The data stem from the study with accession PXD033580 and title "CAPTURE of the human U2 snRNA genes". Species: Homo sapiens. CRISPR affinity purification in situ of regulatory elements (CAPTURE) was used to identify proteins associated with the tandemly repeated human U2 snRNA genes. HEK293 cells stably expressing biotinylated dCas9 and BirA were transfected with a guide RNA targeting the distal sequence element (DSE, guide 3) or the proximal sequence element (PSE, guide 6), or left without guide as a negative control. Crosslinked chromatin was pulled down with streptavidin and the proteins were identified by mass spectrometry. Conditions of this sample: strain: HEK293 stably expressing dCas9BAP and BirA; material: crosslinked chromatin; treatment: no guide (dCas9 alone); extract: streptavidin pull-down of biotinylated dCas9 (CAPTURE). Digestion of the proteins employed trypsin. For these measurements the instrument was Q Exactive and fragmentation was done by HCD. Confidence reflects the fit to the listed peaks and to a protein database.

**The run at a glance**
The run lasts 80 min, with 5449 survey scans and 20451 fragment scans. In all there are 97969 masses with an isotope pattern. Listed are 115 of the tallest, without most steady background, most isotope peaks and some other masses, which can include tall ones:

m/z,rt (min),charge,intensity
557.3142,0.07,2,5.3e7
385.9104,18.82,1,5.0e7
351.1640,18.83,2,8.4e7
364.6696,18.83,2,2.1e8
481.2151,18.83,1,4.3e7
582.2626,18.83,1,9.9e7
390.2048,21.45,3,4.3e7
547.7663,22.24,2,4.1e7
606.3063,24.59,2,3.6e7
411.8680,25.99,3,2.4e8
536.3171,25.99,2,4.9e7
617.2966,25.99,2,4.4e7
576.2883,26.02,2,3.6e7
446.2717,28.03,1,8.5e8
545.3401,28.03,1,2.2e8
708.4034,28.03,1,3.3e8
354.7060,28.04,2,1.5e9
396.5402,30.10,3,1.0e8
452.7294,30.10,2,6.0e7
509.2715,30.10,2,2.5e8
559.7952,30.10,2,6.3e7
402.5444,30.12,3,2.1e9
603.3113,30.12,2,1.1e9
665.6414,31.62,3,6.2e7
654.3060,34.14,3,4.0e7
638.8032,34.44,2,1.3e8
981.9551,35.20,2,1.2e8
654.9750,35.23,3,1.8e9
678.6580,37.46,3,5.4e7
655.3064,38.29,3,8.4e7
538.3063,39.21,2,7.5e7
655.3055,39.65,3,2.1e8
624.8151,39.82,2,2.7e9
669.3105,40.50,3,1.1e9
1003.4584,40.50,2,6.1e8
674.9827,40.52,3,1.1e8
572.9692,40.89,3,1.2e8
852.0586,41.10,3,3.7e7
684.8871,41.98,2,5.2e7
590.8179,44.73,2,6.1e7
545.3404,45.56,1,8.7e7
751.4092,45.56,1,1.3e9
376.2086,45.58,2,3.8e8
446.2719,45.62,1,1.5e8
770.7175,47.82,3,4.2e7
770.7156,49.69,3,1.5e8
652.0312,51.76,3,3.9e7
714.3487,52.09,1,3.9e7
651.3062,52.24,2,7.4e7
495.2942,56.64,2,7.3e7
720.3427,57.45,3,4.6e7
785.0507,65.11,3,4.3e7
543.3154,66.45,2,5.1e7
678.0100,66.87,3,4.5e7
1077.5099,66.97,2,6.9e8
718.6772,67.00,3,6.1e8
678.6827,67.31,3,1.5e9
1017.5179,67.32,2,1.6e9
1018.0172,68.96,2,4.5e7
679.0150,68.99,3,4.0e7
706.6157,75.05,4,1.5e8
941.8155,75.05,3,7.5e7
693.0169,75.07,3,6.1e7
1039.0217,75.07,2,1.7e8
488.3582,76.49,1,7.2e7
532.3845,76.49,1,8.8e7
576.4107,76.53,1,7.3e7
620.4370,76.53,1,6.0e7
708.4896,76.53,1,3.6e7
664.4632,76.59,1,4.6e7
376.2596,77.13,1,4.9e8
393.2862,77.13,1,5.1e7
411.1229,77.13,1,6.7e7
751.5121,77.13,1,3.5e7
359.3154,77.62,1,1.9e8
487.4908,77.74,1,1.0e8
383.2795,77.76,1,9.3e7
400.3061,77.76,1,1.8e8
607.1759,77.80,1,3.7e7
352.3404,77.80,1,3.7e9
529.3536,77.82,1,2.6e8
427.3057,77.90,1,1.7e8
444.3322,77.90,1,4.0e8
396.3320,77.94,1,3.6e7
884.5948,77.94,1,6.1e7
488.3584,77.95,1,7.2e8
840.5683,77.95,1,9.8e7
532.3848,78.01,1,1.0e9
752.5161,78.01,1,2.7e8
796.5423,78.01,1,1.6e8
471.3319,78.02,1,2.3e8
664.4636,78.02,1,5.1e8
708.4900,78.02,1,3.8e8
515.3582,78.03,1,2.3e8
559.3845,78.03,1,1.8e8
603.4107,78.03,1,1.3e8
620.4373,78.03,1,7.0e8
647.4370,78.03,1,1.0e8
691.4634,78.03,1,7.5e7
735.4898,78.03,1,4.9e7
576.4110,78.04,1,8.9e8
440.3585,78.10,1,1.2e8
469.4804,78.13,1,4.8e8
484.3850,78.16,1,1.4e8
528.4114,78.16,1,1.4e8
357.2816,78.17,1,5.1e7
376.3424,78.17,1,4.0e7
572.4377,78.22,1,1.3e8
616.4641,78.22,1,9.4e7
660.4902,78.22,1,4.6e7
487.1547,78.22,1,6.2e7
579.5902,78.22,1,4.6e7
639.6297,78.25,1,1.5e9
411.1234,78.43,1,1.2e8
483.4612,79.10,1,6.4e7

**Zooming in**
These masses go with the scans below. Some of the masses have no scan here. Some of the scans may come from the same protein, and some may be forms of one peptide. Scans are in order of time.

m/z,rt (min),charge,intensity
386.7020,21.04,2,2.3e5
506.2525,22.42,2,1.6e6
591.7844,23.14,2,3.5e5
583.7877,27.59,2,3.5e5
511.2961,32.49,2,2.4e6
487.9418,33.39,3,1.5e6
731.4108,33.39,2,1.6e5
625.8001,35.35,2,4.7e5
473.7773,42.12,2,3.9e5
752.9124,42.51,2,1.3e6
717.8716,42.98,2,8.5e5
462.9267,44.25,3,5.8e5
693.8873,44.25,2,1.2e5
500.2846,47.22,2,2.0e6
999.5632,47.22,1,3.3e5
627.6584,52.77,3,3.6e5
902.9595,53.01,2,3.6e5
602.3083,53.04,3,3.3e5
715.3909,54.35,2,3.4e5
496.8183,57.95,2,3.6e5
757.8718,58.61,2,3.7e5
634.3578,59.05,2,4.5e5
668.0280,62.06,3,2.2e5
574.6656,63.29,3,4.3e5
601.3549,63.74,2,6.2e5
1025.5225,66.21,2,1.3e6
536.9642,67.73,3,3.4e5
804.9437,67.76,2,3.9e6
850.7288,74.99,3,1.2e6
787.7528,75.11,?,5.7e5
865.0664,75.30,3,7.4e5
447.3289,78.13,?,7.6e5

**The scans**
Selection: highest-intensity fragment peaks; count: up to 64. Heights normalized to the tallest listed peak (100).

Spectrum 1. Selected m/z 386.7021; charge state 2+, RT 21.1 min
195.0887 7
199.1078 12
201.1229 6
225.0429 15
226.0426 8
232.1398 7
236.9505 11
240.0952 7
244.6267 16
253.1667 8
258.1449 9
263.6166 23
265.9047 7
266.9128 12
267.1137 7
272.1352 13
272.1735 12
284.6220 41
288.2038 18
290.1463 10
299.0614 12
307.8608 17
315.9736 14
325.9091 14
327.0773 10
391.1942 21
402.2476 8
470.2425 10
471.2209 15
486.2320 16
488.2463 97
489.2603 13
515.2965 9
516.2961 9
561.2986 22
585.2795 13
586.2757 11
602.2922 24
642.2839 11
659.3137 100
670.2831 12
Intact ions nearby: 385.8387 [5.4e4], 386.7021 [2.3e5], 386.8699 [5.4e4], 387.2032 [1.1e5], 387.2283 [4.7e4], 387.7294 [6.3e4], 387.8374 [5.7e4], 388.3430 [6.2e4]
Proposed peptide: LGNPTDR [0.99]
Ion assignments: {"y2": 290.1463, "y3": 391.1942, "y4": 488.2463, "y4 2+": 244.6267, "y5": 602.2922, "y6": 659.3137, "y2-H2O": 272.1352, "y4-H2O": 470.2425, "y4-NH3": 471.2209, "y6-NH3": 642.2839, "internal PT": 199.1078}

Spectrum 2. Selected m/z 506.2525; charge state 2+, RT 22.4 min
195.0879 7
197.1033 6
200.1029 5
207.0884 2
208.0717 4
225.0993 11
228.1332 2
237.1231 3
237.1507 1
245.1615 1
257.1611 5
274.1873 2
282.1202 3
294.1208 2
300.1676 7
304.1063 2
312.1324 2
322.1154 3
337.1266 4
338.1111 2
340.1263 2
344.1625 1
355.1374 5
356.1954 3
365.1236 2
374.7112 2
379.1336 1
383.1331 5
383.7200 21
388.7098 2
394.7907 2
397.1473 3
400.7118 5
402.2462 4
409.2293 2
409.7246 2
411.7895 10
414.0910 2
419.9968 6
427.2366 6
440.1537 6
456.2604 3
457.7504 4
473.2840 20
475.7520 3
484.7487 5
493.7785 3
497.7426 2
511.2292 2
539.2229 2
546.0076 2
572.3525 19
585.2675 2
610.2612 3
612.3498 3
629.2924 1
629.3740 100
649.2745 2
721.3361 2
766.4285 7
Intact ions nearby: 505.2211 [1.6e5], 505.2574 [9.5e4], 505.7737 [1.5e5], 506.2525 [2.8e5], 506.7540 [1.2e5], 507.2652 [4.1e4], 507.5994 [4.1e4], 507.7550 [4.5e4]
Proposed peptide: DYLM(ox)AVQR [0.85]
Ion assignments: {"y3": 402.2462, "y4": 473.2840, "b4": 539.2229, "b5": 610.2612, "y4-NH3": 456.2604, "parent-NH3 2+": 497.7426}

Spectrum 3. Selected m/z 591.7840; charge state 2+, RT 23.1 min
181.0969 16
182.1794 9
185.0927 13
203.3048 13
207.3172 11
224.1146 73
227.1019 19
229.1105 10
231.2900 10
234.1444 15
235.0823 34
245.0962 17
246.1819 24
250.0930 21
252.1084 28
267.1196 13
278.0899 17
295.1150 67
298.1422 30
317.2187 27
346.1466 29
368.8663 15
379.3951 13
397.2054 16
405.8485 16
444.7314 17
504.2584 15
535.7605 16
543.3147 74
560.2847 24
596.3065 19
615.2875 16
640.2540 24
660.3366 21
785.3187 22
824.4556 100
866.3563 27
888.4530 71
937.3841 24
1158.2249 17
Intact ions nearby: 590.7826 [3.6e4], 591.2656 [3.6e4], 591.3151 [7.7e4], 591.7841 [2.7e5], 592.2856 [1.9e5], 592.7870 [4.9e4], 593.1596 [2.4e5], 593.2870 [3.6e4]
Proposed peptide: (carb)-NHPM(ox)TPEAVK [0.35]
Ion assignments: {"y2": 246.1819, "y3": 317.2187, "y5": 543.3147, "y8": 888.4530, "y8 2+": 444.7314, "b2": 295.1150, "b5": 640.2540, "b7": 866.3563, "b8": 937.3841, "y8-CH4SO": 824.4556, "y9-H2O 2+": 504.2584, "b2-NH3": 278.0899, "a2": 267.1196, "internal PEA": 298.1422, "internal PM(ox)T": 346.1466}

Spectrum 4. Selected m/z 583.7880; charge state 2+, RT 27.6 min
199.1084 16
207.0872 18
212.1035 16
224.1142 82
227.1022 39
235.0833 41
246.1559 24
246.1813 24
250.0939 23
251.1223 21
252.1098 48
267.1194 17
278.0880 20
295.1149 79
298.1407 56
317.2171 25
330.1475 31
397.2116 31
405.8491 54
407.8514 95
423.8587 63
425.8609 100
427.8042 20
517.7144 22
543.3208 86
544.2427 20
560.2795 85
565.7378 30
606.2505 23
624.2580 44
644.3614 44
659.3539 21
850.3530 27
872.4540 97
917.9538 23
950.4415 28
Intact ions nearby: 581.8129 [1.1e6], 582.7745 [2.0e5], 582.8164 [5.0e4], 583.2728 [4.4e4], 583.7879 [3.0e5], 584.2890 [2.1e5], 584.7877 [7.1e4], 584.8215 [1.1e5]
Proposed peptide: (carb)-NHPMTPEAVK [0.85]
Ion assignments: {"y2": 246.1813, "y3": 317.2171, "y6": 644.3614, "y8": 872.4540, "b2": 295.1149, "b5": 624.2580, "b7": 850.3530, "b2-NH3": 278.0880, "b5-H2O": 606.2505, "a2": 267.1194, "internal PEA": 298.1407, "internal PMT": 330.1475, "internal PEAV": 397.2116}

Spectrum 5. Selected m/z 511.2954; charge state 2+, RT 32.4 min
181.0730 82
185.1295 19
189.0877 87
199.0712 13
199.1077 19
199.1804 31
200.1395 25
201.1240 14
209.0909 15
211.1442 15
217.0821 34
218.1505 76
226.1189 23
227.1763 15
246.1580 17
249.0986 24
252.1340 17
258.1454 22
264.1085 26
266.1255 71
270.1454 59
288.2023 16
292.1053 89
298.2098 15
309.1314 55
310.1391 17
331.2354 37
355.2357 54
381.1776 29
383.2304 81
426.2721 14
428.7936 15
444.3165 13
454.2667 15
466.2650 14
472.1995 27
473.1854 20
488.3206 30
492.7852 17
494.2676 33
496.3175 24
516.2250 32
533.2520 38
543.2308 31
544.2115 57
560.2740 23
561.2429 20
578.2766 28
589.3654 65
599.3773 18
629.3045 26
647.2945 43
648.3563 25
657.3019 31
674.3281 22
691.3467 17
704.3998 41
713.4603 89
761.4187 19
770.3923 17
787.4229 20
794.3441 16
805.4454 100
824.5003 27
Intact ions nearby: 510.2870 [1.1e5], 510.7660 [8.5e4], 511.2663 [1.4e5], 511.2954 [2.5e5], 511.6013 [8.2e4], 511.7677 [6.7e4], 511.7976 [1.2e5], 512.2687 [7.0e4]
Proposed peptide: (carb)-HQPTAIIAK [0.85]
Ion assignments: {"y2": 218.1505, "y3": 331.2354, "y4": 444.3165, "y7": 713.4603, "b1": 181.0730, "b2": 309.1314, "b5": 578.2766, "b6": 691.3467, "y2-H2O": 200.1395, "y2-NH3": 201.1240, "y6-NH3": 599.3773, "y8-NH3": 824.5003, "b2-NH3": 292.1053, "b5-NH3": 561.2429, "b6-NH3": 674.3281, "b7-NH3": 787.4229, "internal PTA-H2O": 252.1340, "internal PTA": 270.1454, "internal PTAI": 383.2304, "internal PTAII": 496.3175}

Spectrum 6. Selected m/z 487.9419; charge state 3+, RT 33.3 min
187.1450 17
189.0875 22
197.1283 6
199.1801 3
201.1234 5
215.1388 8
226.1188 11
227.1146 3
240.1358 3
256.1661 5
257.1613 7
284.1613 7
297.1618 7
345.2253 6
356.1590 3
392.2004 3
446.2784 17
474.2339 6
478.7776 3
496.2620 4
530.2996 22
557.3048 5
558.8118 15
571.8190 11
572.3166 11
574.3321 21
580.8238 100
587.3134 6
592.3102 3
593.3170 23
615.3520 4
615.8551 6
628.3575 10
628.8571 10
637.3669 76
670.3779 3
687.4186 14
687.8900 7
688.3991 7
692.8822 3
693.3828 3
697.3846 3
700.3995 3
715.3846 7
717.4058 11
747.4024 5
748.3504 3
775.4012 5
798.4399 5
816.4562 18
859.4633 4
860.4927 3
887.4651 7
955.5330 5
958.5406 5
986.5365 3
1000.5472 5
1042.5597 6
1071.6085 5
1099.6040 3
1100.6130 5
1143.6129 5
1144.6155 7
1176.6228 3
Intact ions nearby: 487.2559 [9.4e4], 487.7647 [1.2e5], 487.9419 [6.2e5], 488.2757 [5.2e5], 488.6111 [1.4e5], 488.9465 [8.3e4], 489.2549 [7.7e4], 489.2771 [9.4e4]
Proposed peptide: STITSREIQTAVR [0.99]
Ion assignments: {"y3": 345.2253, "y5": 574.3321, "y6": 687.4186, "y7": 816.4562, "y9 2+": 530.2996, "y10 2+": 580.8238, "y11 2+": 637.3669, "y12 2+": 687.8900, "b2": 189.0875, "b7": 775.4012, "y2-NH3": 257.1613, "y5-NH3": 557.3048, "y8-NH3": 955.5330, "y9-NH3": 1042.5597, "y10-NH3": 1143.6129, "y10-H2O 2+": 571.8190, "y10-NH3 2+": 572.3166, "y11-H2O 2+": 628.3575, "y11-NH3 2+": 628.8571, "b3-H2O": 284.1613, "a7": 747.4024, "internal TI-CO": 187.1450, "internal TI-H2O": 197.1283, "internal TI": 215.1388, "internal TSRE": 474.2339}

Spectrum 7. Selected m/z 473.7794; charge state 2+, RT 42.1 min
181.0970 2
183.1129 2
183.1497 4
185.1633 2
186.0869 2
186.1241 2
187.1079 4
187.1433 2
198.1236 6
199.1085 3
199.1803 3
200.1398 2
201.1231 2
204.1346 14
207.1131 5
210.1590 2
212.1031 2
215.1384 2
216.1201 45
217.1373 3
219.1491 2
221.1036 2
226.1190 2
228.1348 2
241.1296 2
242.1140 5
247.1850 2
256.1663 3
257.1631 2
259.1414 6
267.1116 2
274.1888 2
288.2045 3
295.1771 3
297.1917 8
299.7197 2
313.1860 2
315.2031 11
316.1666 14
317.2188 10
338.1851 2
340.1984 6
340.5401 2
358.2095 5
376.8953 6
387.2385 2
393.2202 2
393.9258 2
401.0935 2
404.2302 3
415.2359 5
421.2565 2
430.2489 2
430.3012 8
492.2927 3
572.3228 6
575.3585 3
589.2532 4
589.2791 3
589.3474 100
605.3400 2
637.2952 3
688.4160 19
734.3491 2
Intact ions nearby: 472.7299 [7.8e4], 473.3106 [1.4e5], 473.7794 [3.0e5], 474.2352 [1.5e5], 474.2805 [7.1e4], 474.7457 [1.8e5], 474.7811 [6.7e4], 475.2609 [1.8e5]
Proposed peptide: (carb)-SKVPAFVR [0.85]
Ion assignments: {"y2": 274.1888, "y3": 421.2565, "y4": 492.2927, "y5": 589.3474, "y5 2+": 295.1771, "y6": 688.4160, "b2": 259.1414, "b3": 358.2095, "b4 2+": 228.1348, "y2-NH3": 257.1631, "y3-NH3": 404.2302, "y5-NH3": 572.3228, "b2-H2O": 241.1296, "b2-NH3": 242.1140, "b3-H2O": 340.1984, "internal PAF": 316.1666, "internal VPAF": 415.2359}

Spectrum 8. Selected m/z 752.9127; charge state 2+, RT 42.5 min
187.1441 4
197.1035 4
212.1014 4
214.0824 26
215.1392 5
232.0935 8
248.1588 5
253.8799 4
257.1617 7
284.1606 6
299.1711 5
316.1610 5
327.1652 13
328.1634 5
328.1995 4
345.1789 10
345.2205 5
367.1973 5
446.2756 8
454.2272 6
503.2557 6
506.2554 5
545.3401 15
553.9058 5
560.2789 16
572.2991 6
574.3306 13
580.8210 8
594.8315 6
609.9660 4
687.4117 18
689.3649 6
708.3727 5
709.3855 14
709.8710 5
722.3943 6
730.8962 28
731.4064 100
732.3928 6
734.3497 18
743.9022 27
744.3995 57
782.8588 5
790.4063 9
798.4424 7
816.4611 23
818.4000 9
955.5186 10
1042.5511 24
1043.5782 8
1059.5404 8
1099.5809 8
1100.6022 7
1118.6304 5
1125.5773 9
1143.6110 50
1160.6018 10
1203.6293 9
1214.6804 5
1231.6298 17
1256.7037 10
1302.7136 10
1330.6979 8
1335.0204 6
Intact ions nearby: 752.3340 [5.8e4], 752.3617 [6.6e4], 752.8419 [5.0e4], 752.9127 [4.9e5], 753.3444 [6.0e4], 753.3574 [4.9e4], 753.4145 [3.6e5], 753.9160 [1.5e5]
Compared with scan 6, the neutral mass is about 43.01 Da heavier. The peaks in common include scan 6's y3, y5, y6, y7 and y10 2+. Shifted by that mass: scan 6's b2 to 232.0935, b7 to 818.4000.
Proposed peptide: (carb)-STITSREIQTAVR [0.85]
Ion assignments: {"y3": 345.2205, "y4": 446.2756, "y5": 574.3306, "y6": 687.4117, "y7": 816.4611, "y10 2+": 580.8210, "b2": 232.0935, "b3": 345.1789, "b6": 689.3649, "b7": 818.4000, "b9": 1059.5404, "b10": 1160.6018, "b11": 1231.6298, "b12": 1330.6979, "y2-NH3": 257.1617, "y3-NH3": 328.1995, "y7-H2O": 798.4424, "y8-NH3": 955.5186, "y9-NH3": 1042.5511, "y10-NH3": 1143.6110, "y10-NH3 2+": 572.2991, "y11-NH3": 1256.7037, "b2-H2O": 214.0824, "b3-H2O": 327.1652, "a7": 790.4063, "a11": 1203.6293, "parent-H2O 2+": 743.9022, "parent-NH3 2+": 744.3995, "internal TI-CO": 187.1441, "internal TI": 215.1392}

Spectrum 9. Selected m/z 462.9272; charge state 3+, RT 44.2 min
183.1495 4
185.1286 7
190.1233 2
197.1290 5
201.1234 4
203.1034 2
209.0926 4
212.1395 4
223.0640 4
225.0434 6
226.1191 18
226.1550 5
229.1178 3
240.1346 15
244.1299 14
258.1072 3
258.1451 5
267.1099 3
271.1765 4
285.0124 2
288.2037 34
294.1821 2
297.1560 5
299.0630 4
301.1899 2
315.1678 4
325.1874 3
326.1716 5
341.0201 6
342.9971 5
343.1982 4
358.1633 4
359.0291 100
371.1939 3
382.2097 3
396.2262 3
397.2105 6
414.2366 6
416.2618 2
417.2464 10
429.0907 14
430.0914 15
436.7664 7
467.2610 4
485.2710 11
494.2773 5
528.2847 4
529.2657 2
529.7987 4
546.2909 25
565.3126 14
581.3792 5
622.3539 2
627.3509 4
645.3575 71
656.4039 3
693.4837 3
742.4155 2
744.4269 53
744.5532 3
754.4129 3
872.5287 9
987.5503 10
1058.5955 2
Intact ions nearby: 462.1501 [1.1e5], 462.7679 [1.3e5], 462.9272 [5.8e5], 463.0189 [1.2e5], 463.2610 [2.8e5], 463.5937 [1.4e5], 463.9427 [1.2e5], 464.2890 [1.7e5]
Proposed peptide: GSLAADKVVEEIR [0.99]
Ion assignments: {"y2": 288.2037, "y3": 417.2464, "y4": 546.2909, "y5": 645.3575, "y6": 744.4269, "y7": 872.5287, "y7 2+": 436.7664, "y8": 987.5503, "y8 2+": 494.2773, "y9": 1058.5955, "y9 2+": 529.7987, "y10 2+": 565.3126, "b3": 258.1451, "b8": 742.4155, "y2-NH3": 271.1765, "y4-H2O": 528.2847, "y4-NH3": 529.2657, "y5-H2O": 627.3509, "y8-H2O 2+": 485.2710, "b3-H2O": 240.1346, "b5-H2O": 382.2097, "internal LA": 185.1286, "internal SL": 201.1234, "internal VE": 229.1178, "internal DK": 244.1299, "internal AAD": 258.1072, "internal ADK": 315.1678, "internal DKV": 343.1982, "internal VEE": 358.1633, "internal LAAD": 371.1939, "internal ADKV": 414.2366}

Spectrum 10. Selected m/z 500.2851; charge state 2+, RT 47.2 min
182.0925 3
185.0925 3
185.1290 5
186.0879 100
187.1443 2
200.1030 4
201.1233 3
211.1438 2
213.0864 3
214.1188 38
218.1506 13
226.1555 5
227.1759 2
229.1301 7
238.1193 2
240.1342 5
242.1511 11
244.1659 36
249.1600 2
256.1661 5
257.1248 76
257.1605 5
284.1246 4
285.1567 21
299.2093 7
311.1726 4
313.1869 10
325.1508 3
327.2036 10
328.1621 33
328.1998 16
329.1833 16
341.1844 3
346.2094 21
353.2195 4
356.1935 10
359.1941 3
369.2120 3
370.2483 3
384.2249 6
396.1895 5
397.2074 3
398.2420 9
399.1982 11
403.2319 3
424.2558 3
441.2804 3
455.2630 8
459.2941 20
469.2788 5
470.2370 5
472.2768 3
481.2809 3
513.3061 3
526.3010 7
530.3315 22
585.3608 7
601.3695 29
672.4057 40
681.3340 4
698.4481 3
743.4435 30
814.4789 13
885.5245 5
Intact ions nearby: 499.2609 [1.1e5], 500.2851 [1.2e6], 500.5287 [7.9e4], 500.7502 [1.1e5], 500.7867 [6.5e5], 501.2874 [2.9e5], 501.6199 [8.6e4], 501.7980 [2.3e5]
Proposed peptide: (carb)-AAAAAAALQAK [0.90]
Ion assignments: {"y2": 218.1506, "y3": 346.2094, "y4": 459.2941, "y5": 530.3315, "y6": 601.3695, "y7": 672.4057, "y8": 743.4435, "y9": 814.4789, "y10": 885.5245, "b2": 186.0879, "b3": 257.1248, "b4": 328.1621, "b5": 399.1982, "b6": 470.2370, "y2-NH3": 201.1233, "y3-H2O": 328.1998, "y3-NH3": 329.1833, "y4-H2O": 441.2804, "y5-NH3": 513.3061, "a3": 229.1301, "internal AL": 185.1290, "internal QA": 200.1030, "internal AAA": 214.1188, "internal LQ": 242.1511, "internal AAL": 256.1661, "internal AAAA": 285.1567, "internal ALQ": 313.1869, "internal AAAL": 327.2036, "internal AALQ": 384.2249}

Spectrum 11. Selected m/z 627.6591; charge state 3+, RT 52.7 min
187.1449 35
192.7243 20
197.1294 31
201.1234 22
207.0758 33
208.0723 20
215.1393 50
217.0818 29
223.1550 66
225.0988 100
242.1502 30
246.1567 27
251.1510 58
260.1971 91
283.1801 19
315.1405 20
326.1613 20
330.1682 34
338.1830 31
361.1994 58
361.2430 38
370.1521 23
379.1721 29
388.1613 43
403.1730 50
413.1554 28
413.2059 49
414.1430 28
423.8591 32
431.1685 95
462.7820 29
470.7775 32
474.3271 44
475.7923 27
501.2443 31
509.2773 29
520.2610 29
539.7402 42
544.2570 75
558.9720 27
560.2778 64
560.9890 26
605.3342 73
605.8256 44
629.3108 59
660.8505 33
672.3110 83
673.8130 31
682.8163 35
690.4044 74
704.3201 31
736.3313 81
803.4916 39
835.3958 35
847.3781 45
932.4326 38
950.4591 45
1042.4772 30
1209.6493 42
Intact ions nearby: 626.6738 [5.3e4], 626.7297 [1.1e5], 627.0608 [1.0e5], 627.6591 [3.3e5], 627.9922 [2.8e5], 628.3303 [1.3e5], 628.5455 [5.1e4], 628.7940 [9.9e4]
Proposed peptide: (carb)-YSHLQPGDHLTDITLK [0.85]
Ion assignments: {"y2": 260.1971, "y3": 361.2430, "y4": 474.3271, "y6": 690.4044, "y7": 803.4916, "y8 2+": 470.7775, "y11": 1209.6493, "y11 2+": 605.3342, "b1": 207.0758, "b3": 431.1685, "b4": 544.2570, "b5": 672.3110, "b9 2+": 539.7402, "b12 2+": 704.3201, "y12-NH3 2+": 660.8505, "b3-H2O": 413.1554, "a3": 403.1730, "internal LTD": 330.1682, "internal SHL": 338.1830}

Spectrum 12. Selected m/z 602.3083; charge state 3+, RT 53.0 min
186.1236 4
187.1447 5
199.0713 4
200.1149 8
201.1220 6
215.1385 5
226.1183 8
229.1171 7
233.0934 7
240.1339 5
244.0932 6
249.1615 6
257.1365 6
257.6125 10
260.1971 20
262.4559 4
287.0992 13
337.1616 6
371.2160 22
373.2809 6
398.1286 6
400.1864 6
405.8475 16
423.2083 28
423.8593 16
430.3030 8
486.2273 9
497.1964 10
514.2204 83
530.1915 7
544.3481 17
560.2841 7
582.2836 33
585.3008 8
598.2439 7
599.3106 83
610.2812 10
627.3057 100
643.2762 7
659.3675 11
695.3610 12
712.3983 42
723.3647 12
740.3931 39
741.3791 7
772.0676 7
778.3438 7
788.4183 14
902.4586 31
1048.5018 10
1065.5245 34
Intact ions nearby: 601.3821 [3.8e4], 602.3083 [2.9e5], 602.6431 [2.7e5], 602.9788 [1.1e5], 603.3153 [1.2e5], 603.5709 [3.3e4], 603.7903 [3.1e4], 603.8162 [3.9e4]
Proposed peptide: (carb)-RGPC(cam)IIYNEDNGIIK [0.90]
Ion assignments: {"y2": 260.1971, "y3": 373.2809, "y3 2+": 187.1447, "y4": 430.3030, "y5": 544.3481, "y6": 659.3675, "y7": 788.4183, "y8": 902.4586, "y9": 1065.5245, "b1": 200.1149, "b2": 257.1365, "b4": 514.2204, "b4 2+": 257.6125, "b5": 627.3057, "b6": 740.3931, "y9-NH3": 1048.5018, "b3-NH3": 337.1616, "b4-NH3": 497.1964, "b5-NH3": 610.2812, "b6-NH3": 723.3647, "a4": 486.2273, "a5": 599.3106, "a6": 712.3983, "internal NE": 244.0932, "internal DNG": 287.0992, "internal DNGI": 400.1864}

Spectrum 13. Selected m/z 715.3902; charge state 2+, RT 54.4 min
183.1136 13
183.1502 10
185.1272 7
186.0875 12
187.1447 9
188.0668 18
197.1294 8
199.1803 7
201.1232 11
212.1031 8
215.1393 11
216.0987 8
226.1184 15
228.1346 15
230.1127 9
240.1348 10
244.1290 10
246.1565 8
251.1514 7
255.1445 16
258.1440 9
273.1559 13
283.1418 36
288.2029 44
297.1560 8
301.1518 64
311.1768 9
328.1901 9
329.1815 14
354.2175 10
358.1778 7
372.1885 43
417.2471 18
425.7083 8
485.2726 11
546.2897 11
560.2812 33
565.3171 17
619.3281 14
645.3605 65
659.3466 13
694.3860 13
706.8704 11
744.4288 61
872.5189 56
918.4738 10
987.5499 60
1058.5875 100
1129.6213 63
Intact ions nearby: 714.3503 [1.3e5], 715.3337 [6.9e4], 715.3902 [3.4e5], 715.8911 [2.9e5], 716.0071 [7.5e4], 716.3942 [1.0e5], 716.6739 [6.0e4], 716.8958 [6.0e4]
Compared with scan 9, this peptide measures about 43.01 Da heavier. Shared peaks include scan 9's y3, y4, y5, y6, y7, y8, y9 and y10 2+. Shifted by that mass: that scan's b3 to 301.1518.
Proposed peptide: (carb)-GSLAADKVVEEIR [0.90]
Ion assignments: {"y2": 288.2029, "y3": 417.2471, "y4": 546.2897, "y5": 645.3605, "y6": 744.4288, "y7": 872.5189, "y8": 987.5499, "y9": 1058.5875, "y10": 1129.6213, "y10 2+": 565.3171, "b2": 188.0668, "b3": 301.1518, "b4": 372.1885, "y8-H2O 2+": 485.2726, "b3-H2O": 283.1418, "b12-H2O 2+": 619.3281, "a3": 273.1559, "parent-NH3 2+": 706.8704, "internal SL-H2O": 183.1136, "internal LA": 185.1272, "internal SL": 201.1232, "internal DK": 244.1290, "internal VVE": 328.1901}

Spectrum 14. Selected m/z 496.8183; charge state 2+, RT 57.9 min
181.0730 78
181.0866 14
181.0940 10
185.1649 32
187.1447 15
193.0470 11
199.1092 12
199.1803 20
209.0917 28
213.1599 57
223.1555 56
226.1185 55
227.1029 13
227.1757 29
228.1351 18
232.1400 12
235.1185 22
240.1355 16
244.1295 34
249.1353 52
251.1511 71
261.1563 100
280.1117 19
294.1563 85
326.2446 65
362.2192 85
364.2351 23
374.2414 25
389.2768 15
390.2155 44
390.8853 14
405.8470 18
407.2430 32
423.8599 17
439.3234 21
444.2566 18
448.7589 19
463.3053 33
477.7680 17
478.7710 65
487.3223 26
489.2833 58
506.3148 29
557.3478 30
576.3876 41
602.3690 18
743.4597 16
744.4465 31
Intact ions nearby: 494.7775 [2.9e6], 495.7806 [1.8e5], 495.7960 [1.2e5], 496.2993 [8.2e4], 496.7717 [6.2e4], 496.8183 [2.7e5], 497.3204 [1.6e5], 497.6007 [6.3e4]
Proposed peptide: (carb)-HLIVLINK [0.80]
Ion assignments: {"y2": 261.1563, "y3": 374.2414, "y4": 487.3223, "b1": 181.0730, "b2": 294.1563, "b3": 407.2430, "b4": 506.3148, "y2-NH3": 244.1295, "internal LIV": 326.2446}

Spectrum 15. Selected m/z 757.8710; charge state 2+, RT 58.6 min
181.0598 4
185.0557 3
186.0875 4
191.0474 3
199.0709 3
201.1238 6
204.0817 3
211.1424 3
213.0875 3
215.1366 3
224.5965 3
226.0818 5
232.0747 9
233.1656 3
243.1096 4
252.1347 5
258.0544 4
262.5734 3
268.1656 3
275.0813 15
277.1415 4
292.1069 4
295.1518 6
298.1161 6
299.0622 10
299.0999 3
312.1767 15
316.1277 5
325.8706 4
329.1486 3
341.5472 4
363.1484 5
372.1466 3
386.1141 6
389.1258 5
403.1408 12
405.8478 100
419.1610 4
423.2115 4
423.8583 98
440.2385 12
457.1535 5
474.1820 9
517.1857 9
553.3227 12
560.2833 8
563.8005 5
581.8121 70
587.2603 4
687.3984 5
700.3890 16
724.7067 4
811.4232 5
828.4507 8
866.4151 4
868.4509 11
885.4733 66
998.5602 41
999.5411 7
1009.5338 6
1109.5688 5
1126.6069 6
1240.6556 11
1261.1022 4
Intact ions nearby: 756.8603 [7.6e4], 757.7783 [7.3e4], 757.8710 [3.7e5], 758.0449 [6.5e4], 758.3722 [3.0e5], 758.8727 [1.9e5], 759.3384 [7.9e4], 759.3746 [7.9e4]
Proposed peptide: (carb)-AC(cam)NQLGQFLQHR [0.90]
Ion assignments: {"y2": 312.1767, "y3": 440.2385, "y4": 553.3227, "y5": 700.3890, "y6": 828.4507, "y7": 885.4733, "y8": 998.5602, "y9": 1126.6069, "y10": 1240.6556, "b2": 275.0813, "b3": 389.1258, "b4": 517.1857, "y2-NH3": 295.1518, "y3-NH3": 423.2115, "y6-NH3": 811.4232, "y7-NH3": 868.4509, "internal C(cam)NQ": 403.1408}

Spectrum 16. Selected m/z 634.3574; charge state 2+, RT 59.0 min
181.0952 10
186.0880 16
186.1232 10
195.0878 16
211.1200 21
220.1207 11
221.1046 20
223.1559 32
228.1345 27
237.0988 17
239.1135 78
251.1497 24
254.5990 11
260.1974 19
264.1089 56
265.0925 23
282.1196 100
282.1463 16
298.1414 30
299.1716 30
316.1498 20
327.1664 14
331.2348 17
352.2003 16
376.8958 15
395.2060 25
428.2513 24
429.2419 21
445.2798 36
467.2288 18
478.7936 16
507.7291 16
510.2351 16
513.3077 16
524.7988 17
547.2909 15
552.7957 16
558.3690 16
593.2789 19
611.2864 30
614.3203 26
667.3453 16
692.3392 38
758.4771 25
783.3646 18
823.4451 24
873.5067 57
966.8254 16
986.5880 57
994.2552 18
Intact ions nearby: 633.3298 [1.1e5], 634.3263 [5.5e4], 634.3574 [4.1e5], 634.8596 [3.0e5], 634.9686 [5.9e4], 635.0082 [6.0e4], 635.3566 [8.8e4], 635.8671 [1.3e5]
Proposed peptide: (carb)-THIDTVINALK [0.90]
Ion assignments: {"y2": 260.1974, "y3": 331.2348, "y4": 445.2798, "y5": 558.3690, "y7": 758.4771, "y8": 873.5067, "y9": 986.5880, "b2": 282.1196, "b3": 395.2060, "b4": 510.2351, "b5": 611.2864, "b7": 823.4451, "y4-NH3": 428.2513, "b2-H2O": 264.1089, "b5-H2O": 593.2789, "b6-H2O": 692.3392, "b10-NH3 2+": 552.7957, "internal NA": 186.0880, "internal HI-CO": 223.1559, "internal IN": 228.1345, "internal HI": 251.1497, "internal DTV-H2O": 298.1414, "internal INA": 299.1716, "internal DTV": 316.1498, "internal HIDT": 467.2288}

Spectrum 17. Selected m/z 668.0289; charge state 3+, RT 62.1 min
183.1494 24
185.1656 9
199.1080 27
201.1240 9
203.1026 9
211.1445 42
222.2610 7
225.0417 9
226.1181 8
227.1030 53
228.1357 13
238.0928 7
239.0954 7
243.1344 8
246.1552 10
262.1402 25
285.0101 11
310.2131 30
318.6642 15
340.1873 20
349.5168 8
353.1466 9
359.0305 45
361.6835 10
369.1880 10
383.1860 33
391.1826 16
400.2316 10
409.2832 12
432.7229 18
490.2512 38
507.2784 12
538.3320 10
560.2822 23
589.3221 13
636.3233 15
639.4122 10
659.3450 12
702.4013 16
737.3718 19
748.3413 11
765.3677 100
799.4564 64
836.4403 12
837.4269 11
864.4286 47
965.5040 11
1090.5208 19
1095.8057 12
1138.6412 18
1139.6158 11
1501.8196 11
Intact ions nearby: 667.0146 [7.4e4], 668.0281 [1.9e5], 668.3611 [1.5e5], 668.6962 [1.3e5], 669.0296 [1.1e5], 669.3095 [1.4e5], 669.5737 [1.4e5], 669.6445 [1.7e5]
Proposed peptide: (carb)-GHRIEEVPELPLVVEDK [0.85]
Ion assignments: {"y2": 262.1402, "y3": 391.1826, "y4": 490.2512, "y5": 589.3221, "y6": 702.4013, "y7": 799.4564, "y7 2+": 400.2316, "y10": 1138.6412, "b2": 238.0928, "b4": 507.2784, "b5": 636.3233, "b5 2+": 318.6642, "b6": 765.3677, "b6 2+": 383.1860, "b7": 864.4286, "b7 2+": 432.7229, "b9": 1090.5208, "b6-NH3": 748.3413, "a6": 737.3718, "a7": 836.4403, "internal LP-CO": 183.1494, "internal PE-CO": 199.1080, "internal LP": 211.1445, "internal PE": 227.1030, "internal IE": 243.1344, "internal PLV": 310.2131, "internal PEL": 340.1873, "internal PLVV": 409.2832}

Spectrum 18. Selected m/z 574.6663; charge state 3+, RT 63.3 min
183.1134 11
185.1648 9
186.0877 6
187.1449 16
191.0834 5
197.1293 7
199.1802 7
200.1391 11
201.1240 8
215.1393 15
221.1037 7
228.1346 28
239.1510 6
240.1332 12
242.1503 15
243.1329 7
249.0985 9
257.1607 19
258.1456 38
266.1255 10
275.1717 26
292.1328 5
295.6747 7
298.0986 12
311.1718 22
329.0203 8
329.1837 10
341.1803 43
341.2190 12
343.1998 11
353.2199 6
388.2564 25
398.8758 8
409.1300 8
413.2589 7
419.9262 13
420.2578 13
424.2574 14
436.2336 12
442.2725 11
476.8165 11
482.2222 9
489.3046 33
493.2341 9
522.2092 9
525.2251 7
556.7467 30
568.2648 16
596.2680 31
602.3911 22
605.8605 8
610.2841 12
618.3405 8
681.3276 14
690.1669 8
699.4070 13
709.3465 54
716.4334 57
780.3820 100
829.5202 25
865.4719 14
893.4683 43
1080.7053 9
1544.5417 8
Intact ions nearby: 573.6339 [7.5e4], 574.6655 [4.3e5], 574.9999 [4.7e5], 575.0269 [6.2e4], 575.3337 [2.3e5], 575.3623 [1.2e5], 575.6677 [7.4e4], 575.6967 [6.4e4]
Proposed peptide: AVQHC(cam)LALLNLTLQK [0.99]
Ion assignments: {"y2": 275.1717, "y3": 388.2564, "y4": 489.3046, "y5": 602.3911, "y6": 716.4334, "y7": 829.5202, "b4": 436.2336, "b5": 596.2680, "b6": 709.3465, "b7": 780.3820, "b8": 893.4683, "y2-H2O": 257.1607, "y2-NH3": 258.1456, "y6-NH3": 699.4070, "a5": 568.2648, "a8": 865.4719, "internal LT-CO": 187.1449, "internal LT-H2O": 197.1293, "internal VQ-CO": 200.1391, "internal LT": 215.1393, "internal VQ": 228.1346, "internal LQ": 242.1503, "internal QH": 266.1255, "internal HC(cam)": 298.0986, "internal NLT-H2O": 311.1718, "internal NLT": 329.1837, "internal LLN": 341.2190, "internal TLQ": 343.1998, "internal HC(cam)LA": 482.2222, "internal VQHC(cam)": 525.2251}

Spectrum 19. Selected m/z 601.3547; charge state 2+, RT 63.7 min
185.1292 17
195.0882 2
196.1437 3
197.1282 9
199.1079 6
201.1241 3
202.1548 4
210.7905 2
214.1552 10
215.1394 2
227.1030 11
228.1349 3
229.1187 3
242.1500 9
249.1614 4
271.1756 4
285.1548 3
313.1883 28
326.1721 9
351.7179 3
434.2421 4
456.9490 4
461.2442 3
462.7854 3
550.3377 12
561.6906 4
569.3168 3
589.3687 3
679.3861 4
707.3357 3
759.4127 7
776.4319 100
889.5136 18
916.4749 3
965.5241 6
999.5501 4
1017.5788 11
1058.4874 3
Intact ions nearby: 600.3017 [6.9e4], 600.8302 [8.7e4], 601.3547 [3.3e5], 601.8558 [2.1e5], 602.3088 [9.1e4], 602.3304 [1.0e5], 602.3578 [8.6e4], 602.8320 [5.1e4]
Proposed peptide: ALQIPEVYLR [0.99]
Ion assignments: {"y4": 550.3377, "y5": 679.3861, "y6": 776.4319, "y7": 889.5136, "y8": 1017.5788, "b2": 185.1292, "b3": 313.1883, "y2-NH3": 271.1756, "y3-NH3": 434.2421, "y6-NH3": 759.4127, "internal PE-CO": 199.1079, "internal EV-CO": 201.1241, "internal LQ-CO": 214.1552, "internal PE": 227.1030, "internal EV": 229.1187, "internal LQ": 242.1500, "internal PEV": 326.1721}

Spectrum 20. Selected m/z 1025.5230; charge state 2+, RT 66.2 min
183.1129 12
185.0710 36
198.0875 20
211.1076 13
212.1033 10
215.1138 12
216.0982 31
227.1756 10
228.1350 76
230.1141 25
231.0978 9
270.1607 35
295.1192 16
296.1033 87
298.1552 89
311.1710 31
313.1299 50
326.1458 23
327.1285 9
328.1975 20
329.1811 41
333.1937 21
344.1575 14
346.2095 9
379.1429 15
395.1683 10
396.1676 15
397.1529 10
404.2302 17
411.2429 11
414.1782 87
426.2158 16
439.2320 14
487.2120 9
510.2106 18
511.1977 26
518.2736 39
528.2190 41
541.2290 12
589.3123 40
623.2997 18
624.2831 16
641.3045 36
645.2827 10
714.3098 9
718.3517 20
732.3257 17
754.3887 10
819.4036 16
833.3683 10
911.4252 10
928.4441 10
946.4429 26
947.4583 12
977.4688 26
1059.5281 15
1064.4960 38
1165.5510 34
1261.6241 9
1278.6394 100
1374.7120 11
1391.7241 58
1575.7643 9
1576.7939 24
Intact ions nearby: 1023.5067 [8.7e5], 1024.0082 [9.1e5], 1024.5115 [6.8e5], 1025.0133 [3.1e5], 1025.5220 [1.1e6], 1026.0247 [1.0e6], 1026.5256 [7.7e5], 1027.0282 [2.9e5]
Proposed peptide: no confident match

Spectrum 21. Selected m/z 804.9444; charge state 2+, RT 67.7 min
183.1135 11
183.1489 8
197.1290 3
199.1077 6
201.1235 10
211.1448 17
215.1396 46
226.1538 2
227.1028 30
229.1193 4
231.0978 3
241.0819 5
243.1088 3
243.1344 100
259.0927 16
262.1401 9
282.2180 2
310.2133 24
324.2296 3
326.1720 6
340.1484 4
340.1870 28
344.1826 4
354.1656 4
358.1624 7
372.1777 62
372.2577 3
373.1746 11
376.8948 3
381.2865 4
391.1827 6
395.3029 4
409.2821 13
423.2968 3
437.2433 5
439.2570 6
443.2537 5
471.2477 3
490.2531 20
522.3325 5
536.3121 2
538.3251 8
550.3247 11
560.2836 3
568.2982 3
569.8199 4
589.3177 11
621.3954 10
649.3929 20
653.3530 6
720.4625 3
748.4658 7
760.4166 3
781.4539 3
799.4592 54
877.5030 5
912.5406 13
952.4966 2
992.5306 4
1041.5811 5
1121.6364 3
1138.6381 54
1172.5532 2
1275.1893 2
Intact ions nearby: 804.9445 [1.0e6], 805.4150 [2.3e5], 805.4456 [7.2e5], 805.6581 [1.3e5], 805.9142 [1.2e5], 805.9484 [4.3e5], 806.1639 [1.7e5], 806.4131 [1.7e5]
Relative to scan 17, the neutral mass is about 393.19 Da lighter. Shared peaks include that scan's y2, y3, y4, y5, y7 and y10. Moved by the same mass: that scan's b5 to 243.1344 (b2 here), b6 to 372.1777 (b3 here), b7 to 471.2477 (b4 here).
Proposed peptide: IEEVPELPLVVEDK [0.99]
Ion assignments: {"y2": 262.1401, "y3": 391.1827, "y4": 490.2531, "y5": 589.3177, "y7": 799.4592, "y8": 912.5406, "y9": 1041.5811, "y10": 1138.6381, "y10 2+": 569.8199, "b2": 243.1344, "b3": 372.1777, "b4": 471.2477, "b5": 568.2982, "y3-H2O": 373.1746, "y7-H2O": 781.4539, "b3-H2O": 354.1656, "a2": 215.1396, "a3": 344.1826, "a4": 443.2537, "internal LP-CO": 183.1489, "internal VP": 197.1290, "internal PE-CO": 199.1077, "internal EV-CO": 201.1235, "internal LP": 211.1448, "internal PE": 227.1028, "internal EV": 229.1193, "internal EE-CO": 231.0978, "internal EE-H2O": 241.0819, "internal EE": 259.0927, "internal PLV": 310.2133, "internal LPL": 324.2296, "internal EVP": 326.1720, "internal EEV-H2O": 340.1484, "internal PEL": 340.1870, "internal EEV": 358.1624, "internal PLVV": 409.2821, "internal LPLV": 423.2968, "internal PELP": 437.2433, "internal VPEL": 439.2570, "internal PLVVE": 538.3251, "internal PELPL": 550.3247, "internal PELPLV": 649.3929, "internal PLVVED": 653.3530}

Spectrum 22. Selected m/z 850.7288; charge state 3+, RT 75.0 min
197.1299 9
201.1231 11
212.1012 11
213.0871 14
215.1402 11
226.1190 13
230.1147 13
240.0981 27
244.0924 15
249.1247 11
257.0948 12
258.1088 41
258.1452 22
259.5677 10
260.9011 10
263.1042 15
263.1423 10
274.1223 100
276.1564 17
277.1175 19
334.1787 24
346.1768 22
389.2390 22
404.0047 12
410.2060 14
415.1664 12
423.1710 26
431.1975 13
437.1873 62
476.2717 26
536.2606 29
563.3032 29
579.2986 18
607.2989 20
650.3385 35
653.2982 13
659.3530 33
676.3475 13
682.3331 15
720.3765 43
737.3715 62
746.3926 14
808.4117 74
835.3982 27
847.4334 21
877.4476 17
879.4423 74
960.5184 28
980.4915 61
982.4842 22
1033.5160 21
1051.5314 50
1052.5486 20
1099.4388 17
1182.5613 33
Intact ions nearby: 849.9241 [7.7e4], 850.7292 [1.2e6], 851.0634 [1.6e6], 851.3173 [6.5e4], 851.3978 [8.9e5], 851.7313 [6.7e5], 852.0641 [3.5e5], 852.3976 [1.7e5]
Proposed peptide: LC(cam)YVALDFEQEMATAASSSSLEK [0.99]
Ion assignments: {"y2": 276.1564, "y3": 389.2390, "y4": 476.2717, "y5": 563.3032, "y6": 650.3385, "y7": 737.3715, "y8": 808.4117, "y9": 879.4423, "y10": 980.4915, "y11": 1051.5314, "y12": 1182.5613, "b2": 274.1223, "b3": 437.1873, "b4": 536.2606, "b5": 607.2989, "b6": 720.3765, "b7": 835.3982, "b8": 982.4842, "y2-H2O": 258.1452, "y11-H2O": 1033.5160, "a5": 579.2986, "internal SL": 201.1231, "internal AAS": 230.1147, "internal EQ-H2O": 240.0981, "internal FE-CO": 249.1247, "internal EQ": 258.1088, "internal DF": 263.1042, "internal YV": 263.1423, "internal FE": 277.1175, "internal YVA": 334.1787, "internal C(cam)YV": 423.1710}

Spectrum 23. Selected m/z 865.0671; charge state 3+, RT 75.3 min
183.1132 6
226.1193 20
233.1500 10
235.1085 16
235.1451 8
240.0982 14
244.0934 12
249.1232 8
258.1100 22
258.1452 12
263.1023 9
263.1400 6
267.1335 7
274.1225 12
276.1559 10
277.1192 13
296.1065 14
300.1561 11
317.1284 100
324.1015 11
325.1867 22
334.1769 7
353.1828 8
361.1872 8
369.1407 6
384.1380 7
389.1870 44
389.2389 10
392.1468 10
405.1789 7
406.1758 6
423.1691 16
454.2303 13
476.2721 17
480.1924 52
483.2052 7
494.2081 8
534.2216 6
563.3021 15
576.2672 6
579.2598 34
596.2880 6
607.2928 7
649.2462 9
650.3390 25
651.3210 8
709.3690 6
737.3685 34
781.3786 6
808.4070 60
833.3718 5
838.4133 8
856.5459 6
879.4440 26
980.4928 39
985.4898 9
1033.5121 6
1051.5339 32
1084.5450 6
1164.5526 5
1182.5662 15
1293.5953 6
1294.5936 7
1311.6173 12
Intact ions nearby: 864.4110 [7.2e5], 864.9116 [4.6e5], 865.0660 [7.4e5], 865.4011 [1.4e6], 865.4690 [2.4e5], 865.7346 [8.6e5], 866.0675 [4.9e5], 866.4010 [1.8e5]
Against scan 22, the neutral mass is about 43.01 Da heavier. The peaks in common include scan 22's y5, y6, y7, y8, y9, y10, y11 and y12. Moved by the same mass: that scan's b2 to 317.1284, b3 to 480.1924.
Proposed peptide: (carb)-LC(cam)YVALDFEQEMATAASSSSLEK [0.90]
Ion assignments: {"y2": 276.1559, "y3": 389.2389, "y4": 476.2721, "y5": 563.3021, "y6": 650.3390, "y7": 737.3685, "y8": 808.4070, "y9": 879.4440, "y10": 980.4928, "y11": 1051.5339, "y12": 1182.5662, "y13": 1311.6173, "b2": 317.1284, "b3": 480.1924, "b4": 579.2598, "y2-H2O": 258.1452, "y11-H2O": 1033.5121, "y12-H2O": 1164.5526, "y13-H2O": 1293.5953, "y13-NH3": 1294.5936, "internal DF-CO": 235.1085, "internal YV-CO": 235.1451, "internal EQ-H2O": 240.0982, "internal FE-CO": 249.1232, "internal EQ": 258.1100, "internal DF": 263.1023, "internal YV": 263.1400, "internal FE": 277.1192, "internal C(cam)Y-CO": 296.1065, "internal ALD": 300.1561, "internal C(cam)Y": 324.1015, "internal YVA": 334.1769, "internal DFE": 392.1468, "internal FEQ": 405.1789, "internal C(cam)YV": 423.1691, "internal C(cam)YVA": 494.2081, "internal FEQE": 534.2216}

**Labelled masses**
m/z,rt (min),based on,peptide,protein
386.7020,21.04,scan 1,LGNPTDR,VAPB
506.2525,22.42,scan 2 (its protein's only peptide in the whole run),DYLM(ox)AVQR,ADAMTSL5 (rests on one peptide)
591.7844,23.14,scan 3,(carb)-NHPM(ox)TPEAVK (only a guess),"HSD17B4, if the peptide is right"
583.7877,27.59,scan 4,(carb)-NHPMTPEAVK,HSD17B4
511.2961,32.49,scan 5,(carb)-HQPTAIIAK,TKT
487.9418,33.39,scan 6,STITSREIQTAVR,H2BC5 (or a close relative)
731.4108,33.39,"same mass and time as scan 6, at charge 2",STITSREIQTAVR,H2BC5 (or a close relative)
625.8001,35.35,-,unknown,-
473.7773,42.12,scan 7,(carb)-SKVPAFVR,PITPNB
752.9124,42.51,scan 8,(carb)-STITSREIQTAVR,H2BC5 (or a close relative)
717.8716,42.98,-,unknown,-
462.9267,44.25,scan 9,GSLAADKVVEEIR,HSD17B4
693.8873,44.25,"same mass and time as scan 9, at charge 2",GSLAADKVVEEIR,HSD17B4
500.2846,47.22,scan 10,(carb)-AAAAAAALQAK,RPL4
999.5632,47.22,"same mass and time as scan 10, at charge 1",(carb)-AAAAAAALQAK,RPL4
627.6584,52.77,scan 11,(carb)-YSHLQPGDHLTDITLK,KARS1
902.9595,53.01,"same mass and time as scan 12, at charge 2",(carb)-RGPC(cam)IIYNEDNGIIK,RPL4
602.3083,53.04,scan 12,(carb)-RGPC(cam)IIYNEDNGIIK,RPL4
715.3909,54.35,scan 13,(carb)-GSLAADKVVEEIR,HSD17B4
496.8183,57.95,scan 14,(carb)-HLIVLINK (uncertain),"GSPT1 (or a close relative), if the peptide is right"
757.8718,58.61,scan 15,(carb)-AC(cam)NQLGQFLQHR,AP2A1 (or a close relative)
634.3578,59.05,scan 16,(carb)-THIDTVINALK,AP2A1
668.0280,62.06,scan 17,(carb)-GHRIEEVPELPLVVEDK,RPL4
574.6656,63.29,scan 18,AVQHC(cam)LALLNLTLQK,NUP205
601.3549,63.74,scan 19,ALQIPEVYLR,GAPVD1
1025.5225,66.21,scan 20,unknown,-
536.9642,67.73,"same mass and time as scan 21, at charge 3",IEEVPELPLVVEDK,RPL4
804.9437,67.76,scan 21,IEEVPELPLVVEDK,RPL4
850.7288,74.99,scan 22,LC(cam)YVALDFEQEMATAASSSSLEK,ACTB (or a close relative)
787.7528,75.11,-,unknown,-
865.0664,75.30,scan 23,(carb)-LC(cam)YVALDFEQEMATAASSSSLEK,ACTB (or a close relative)
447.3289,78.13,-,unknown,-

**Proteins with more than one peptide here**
- Scans 4, 9 and 13: 2 peptides of Peroxisomal multifunctional enzyme type 2 (HSD17B4, P51659). These scans cover residues 51-63 and 261-270 of its 736 residues. Scan 3 may belong here too.
- Scans 10, 12, 17 and 21: 4 peptides of Large ribosomal subunit protein uL4 (RPL4, P36578). These scans cover residues 141-157, 205-219 and 354-364 of its 427 residues.
- Scans 15 and 16: 2 peptides of AP-2 complex subunit alpha-1 (AP2A1, O95782). These scans cover residues 330-341 and 368-378 of its 977 residues. 1 of the peptides could also come from a close relative.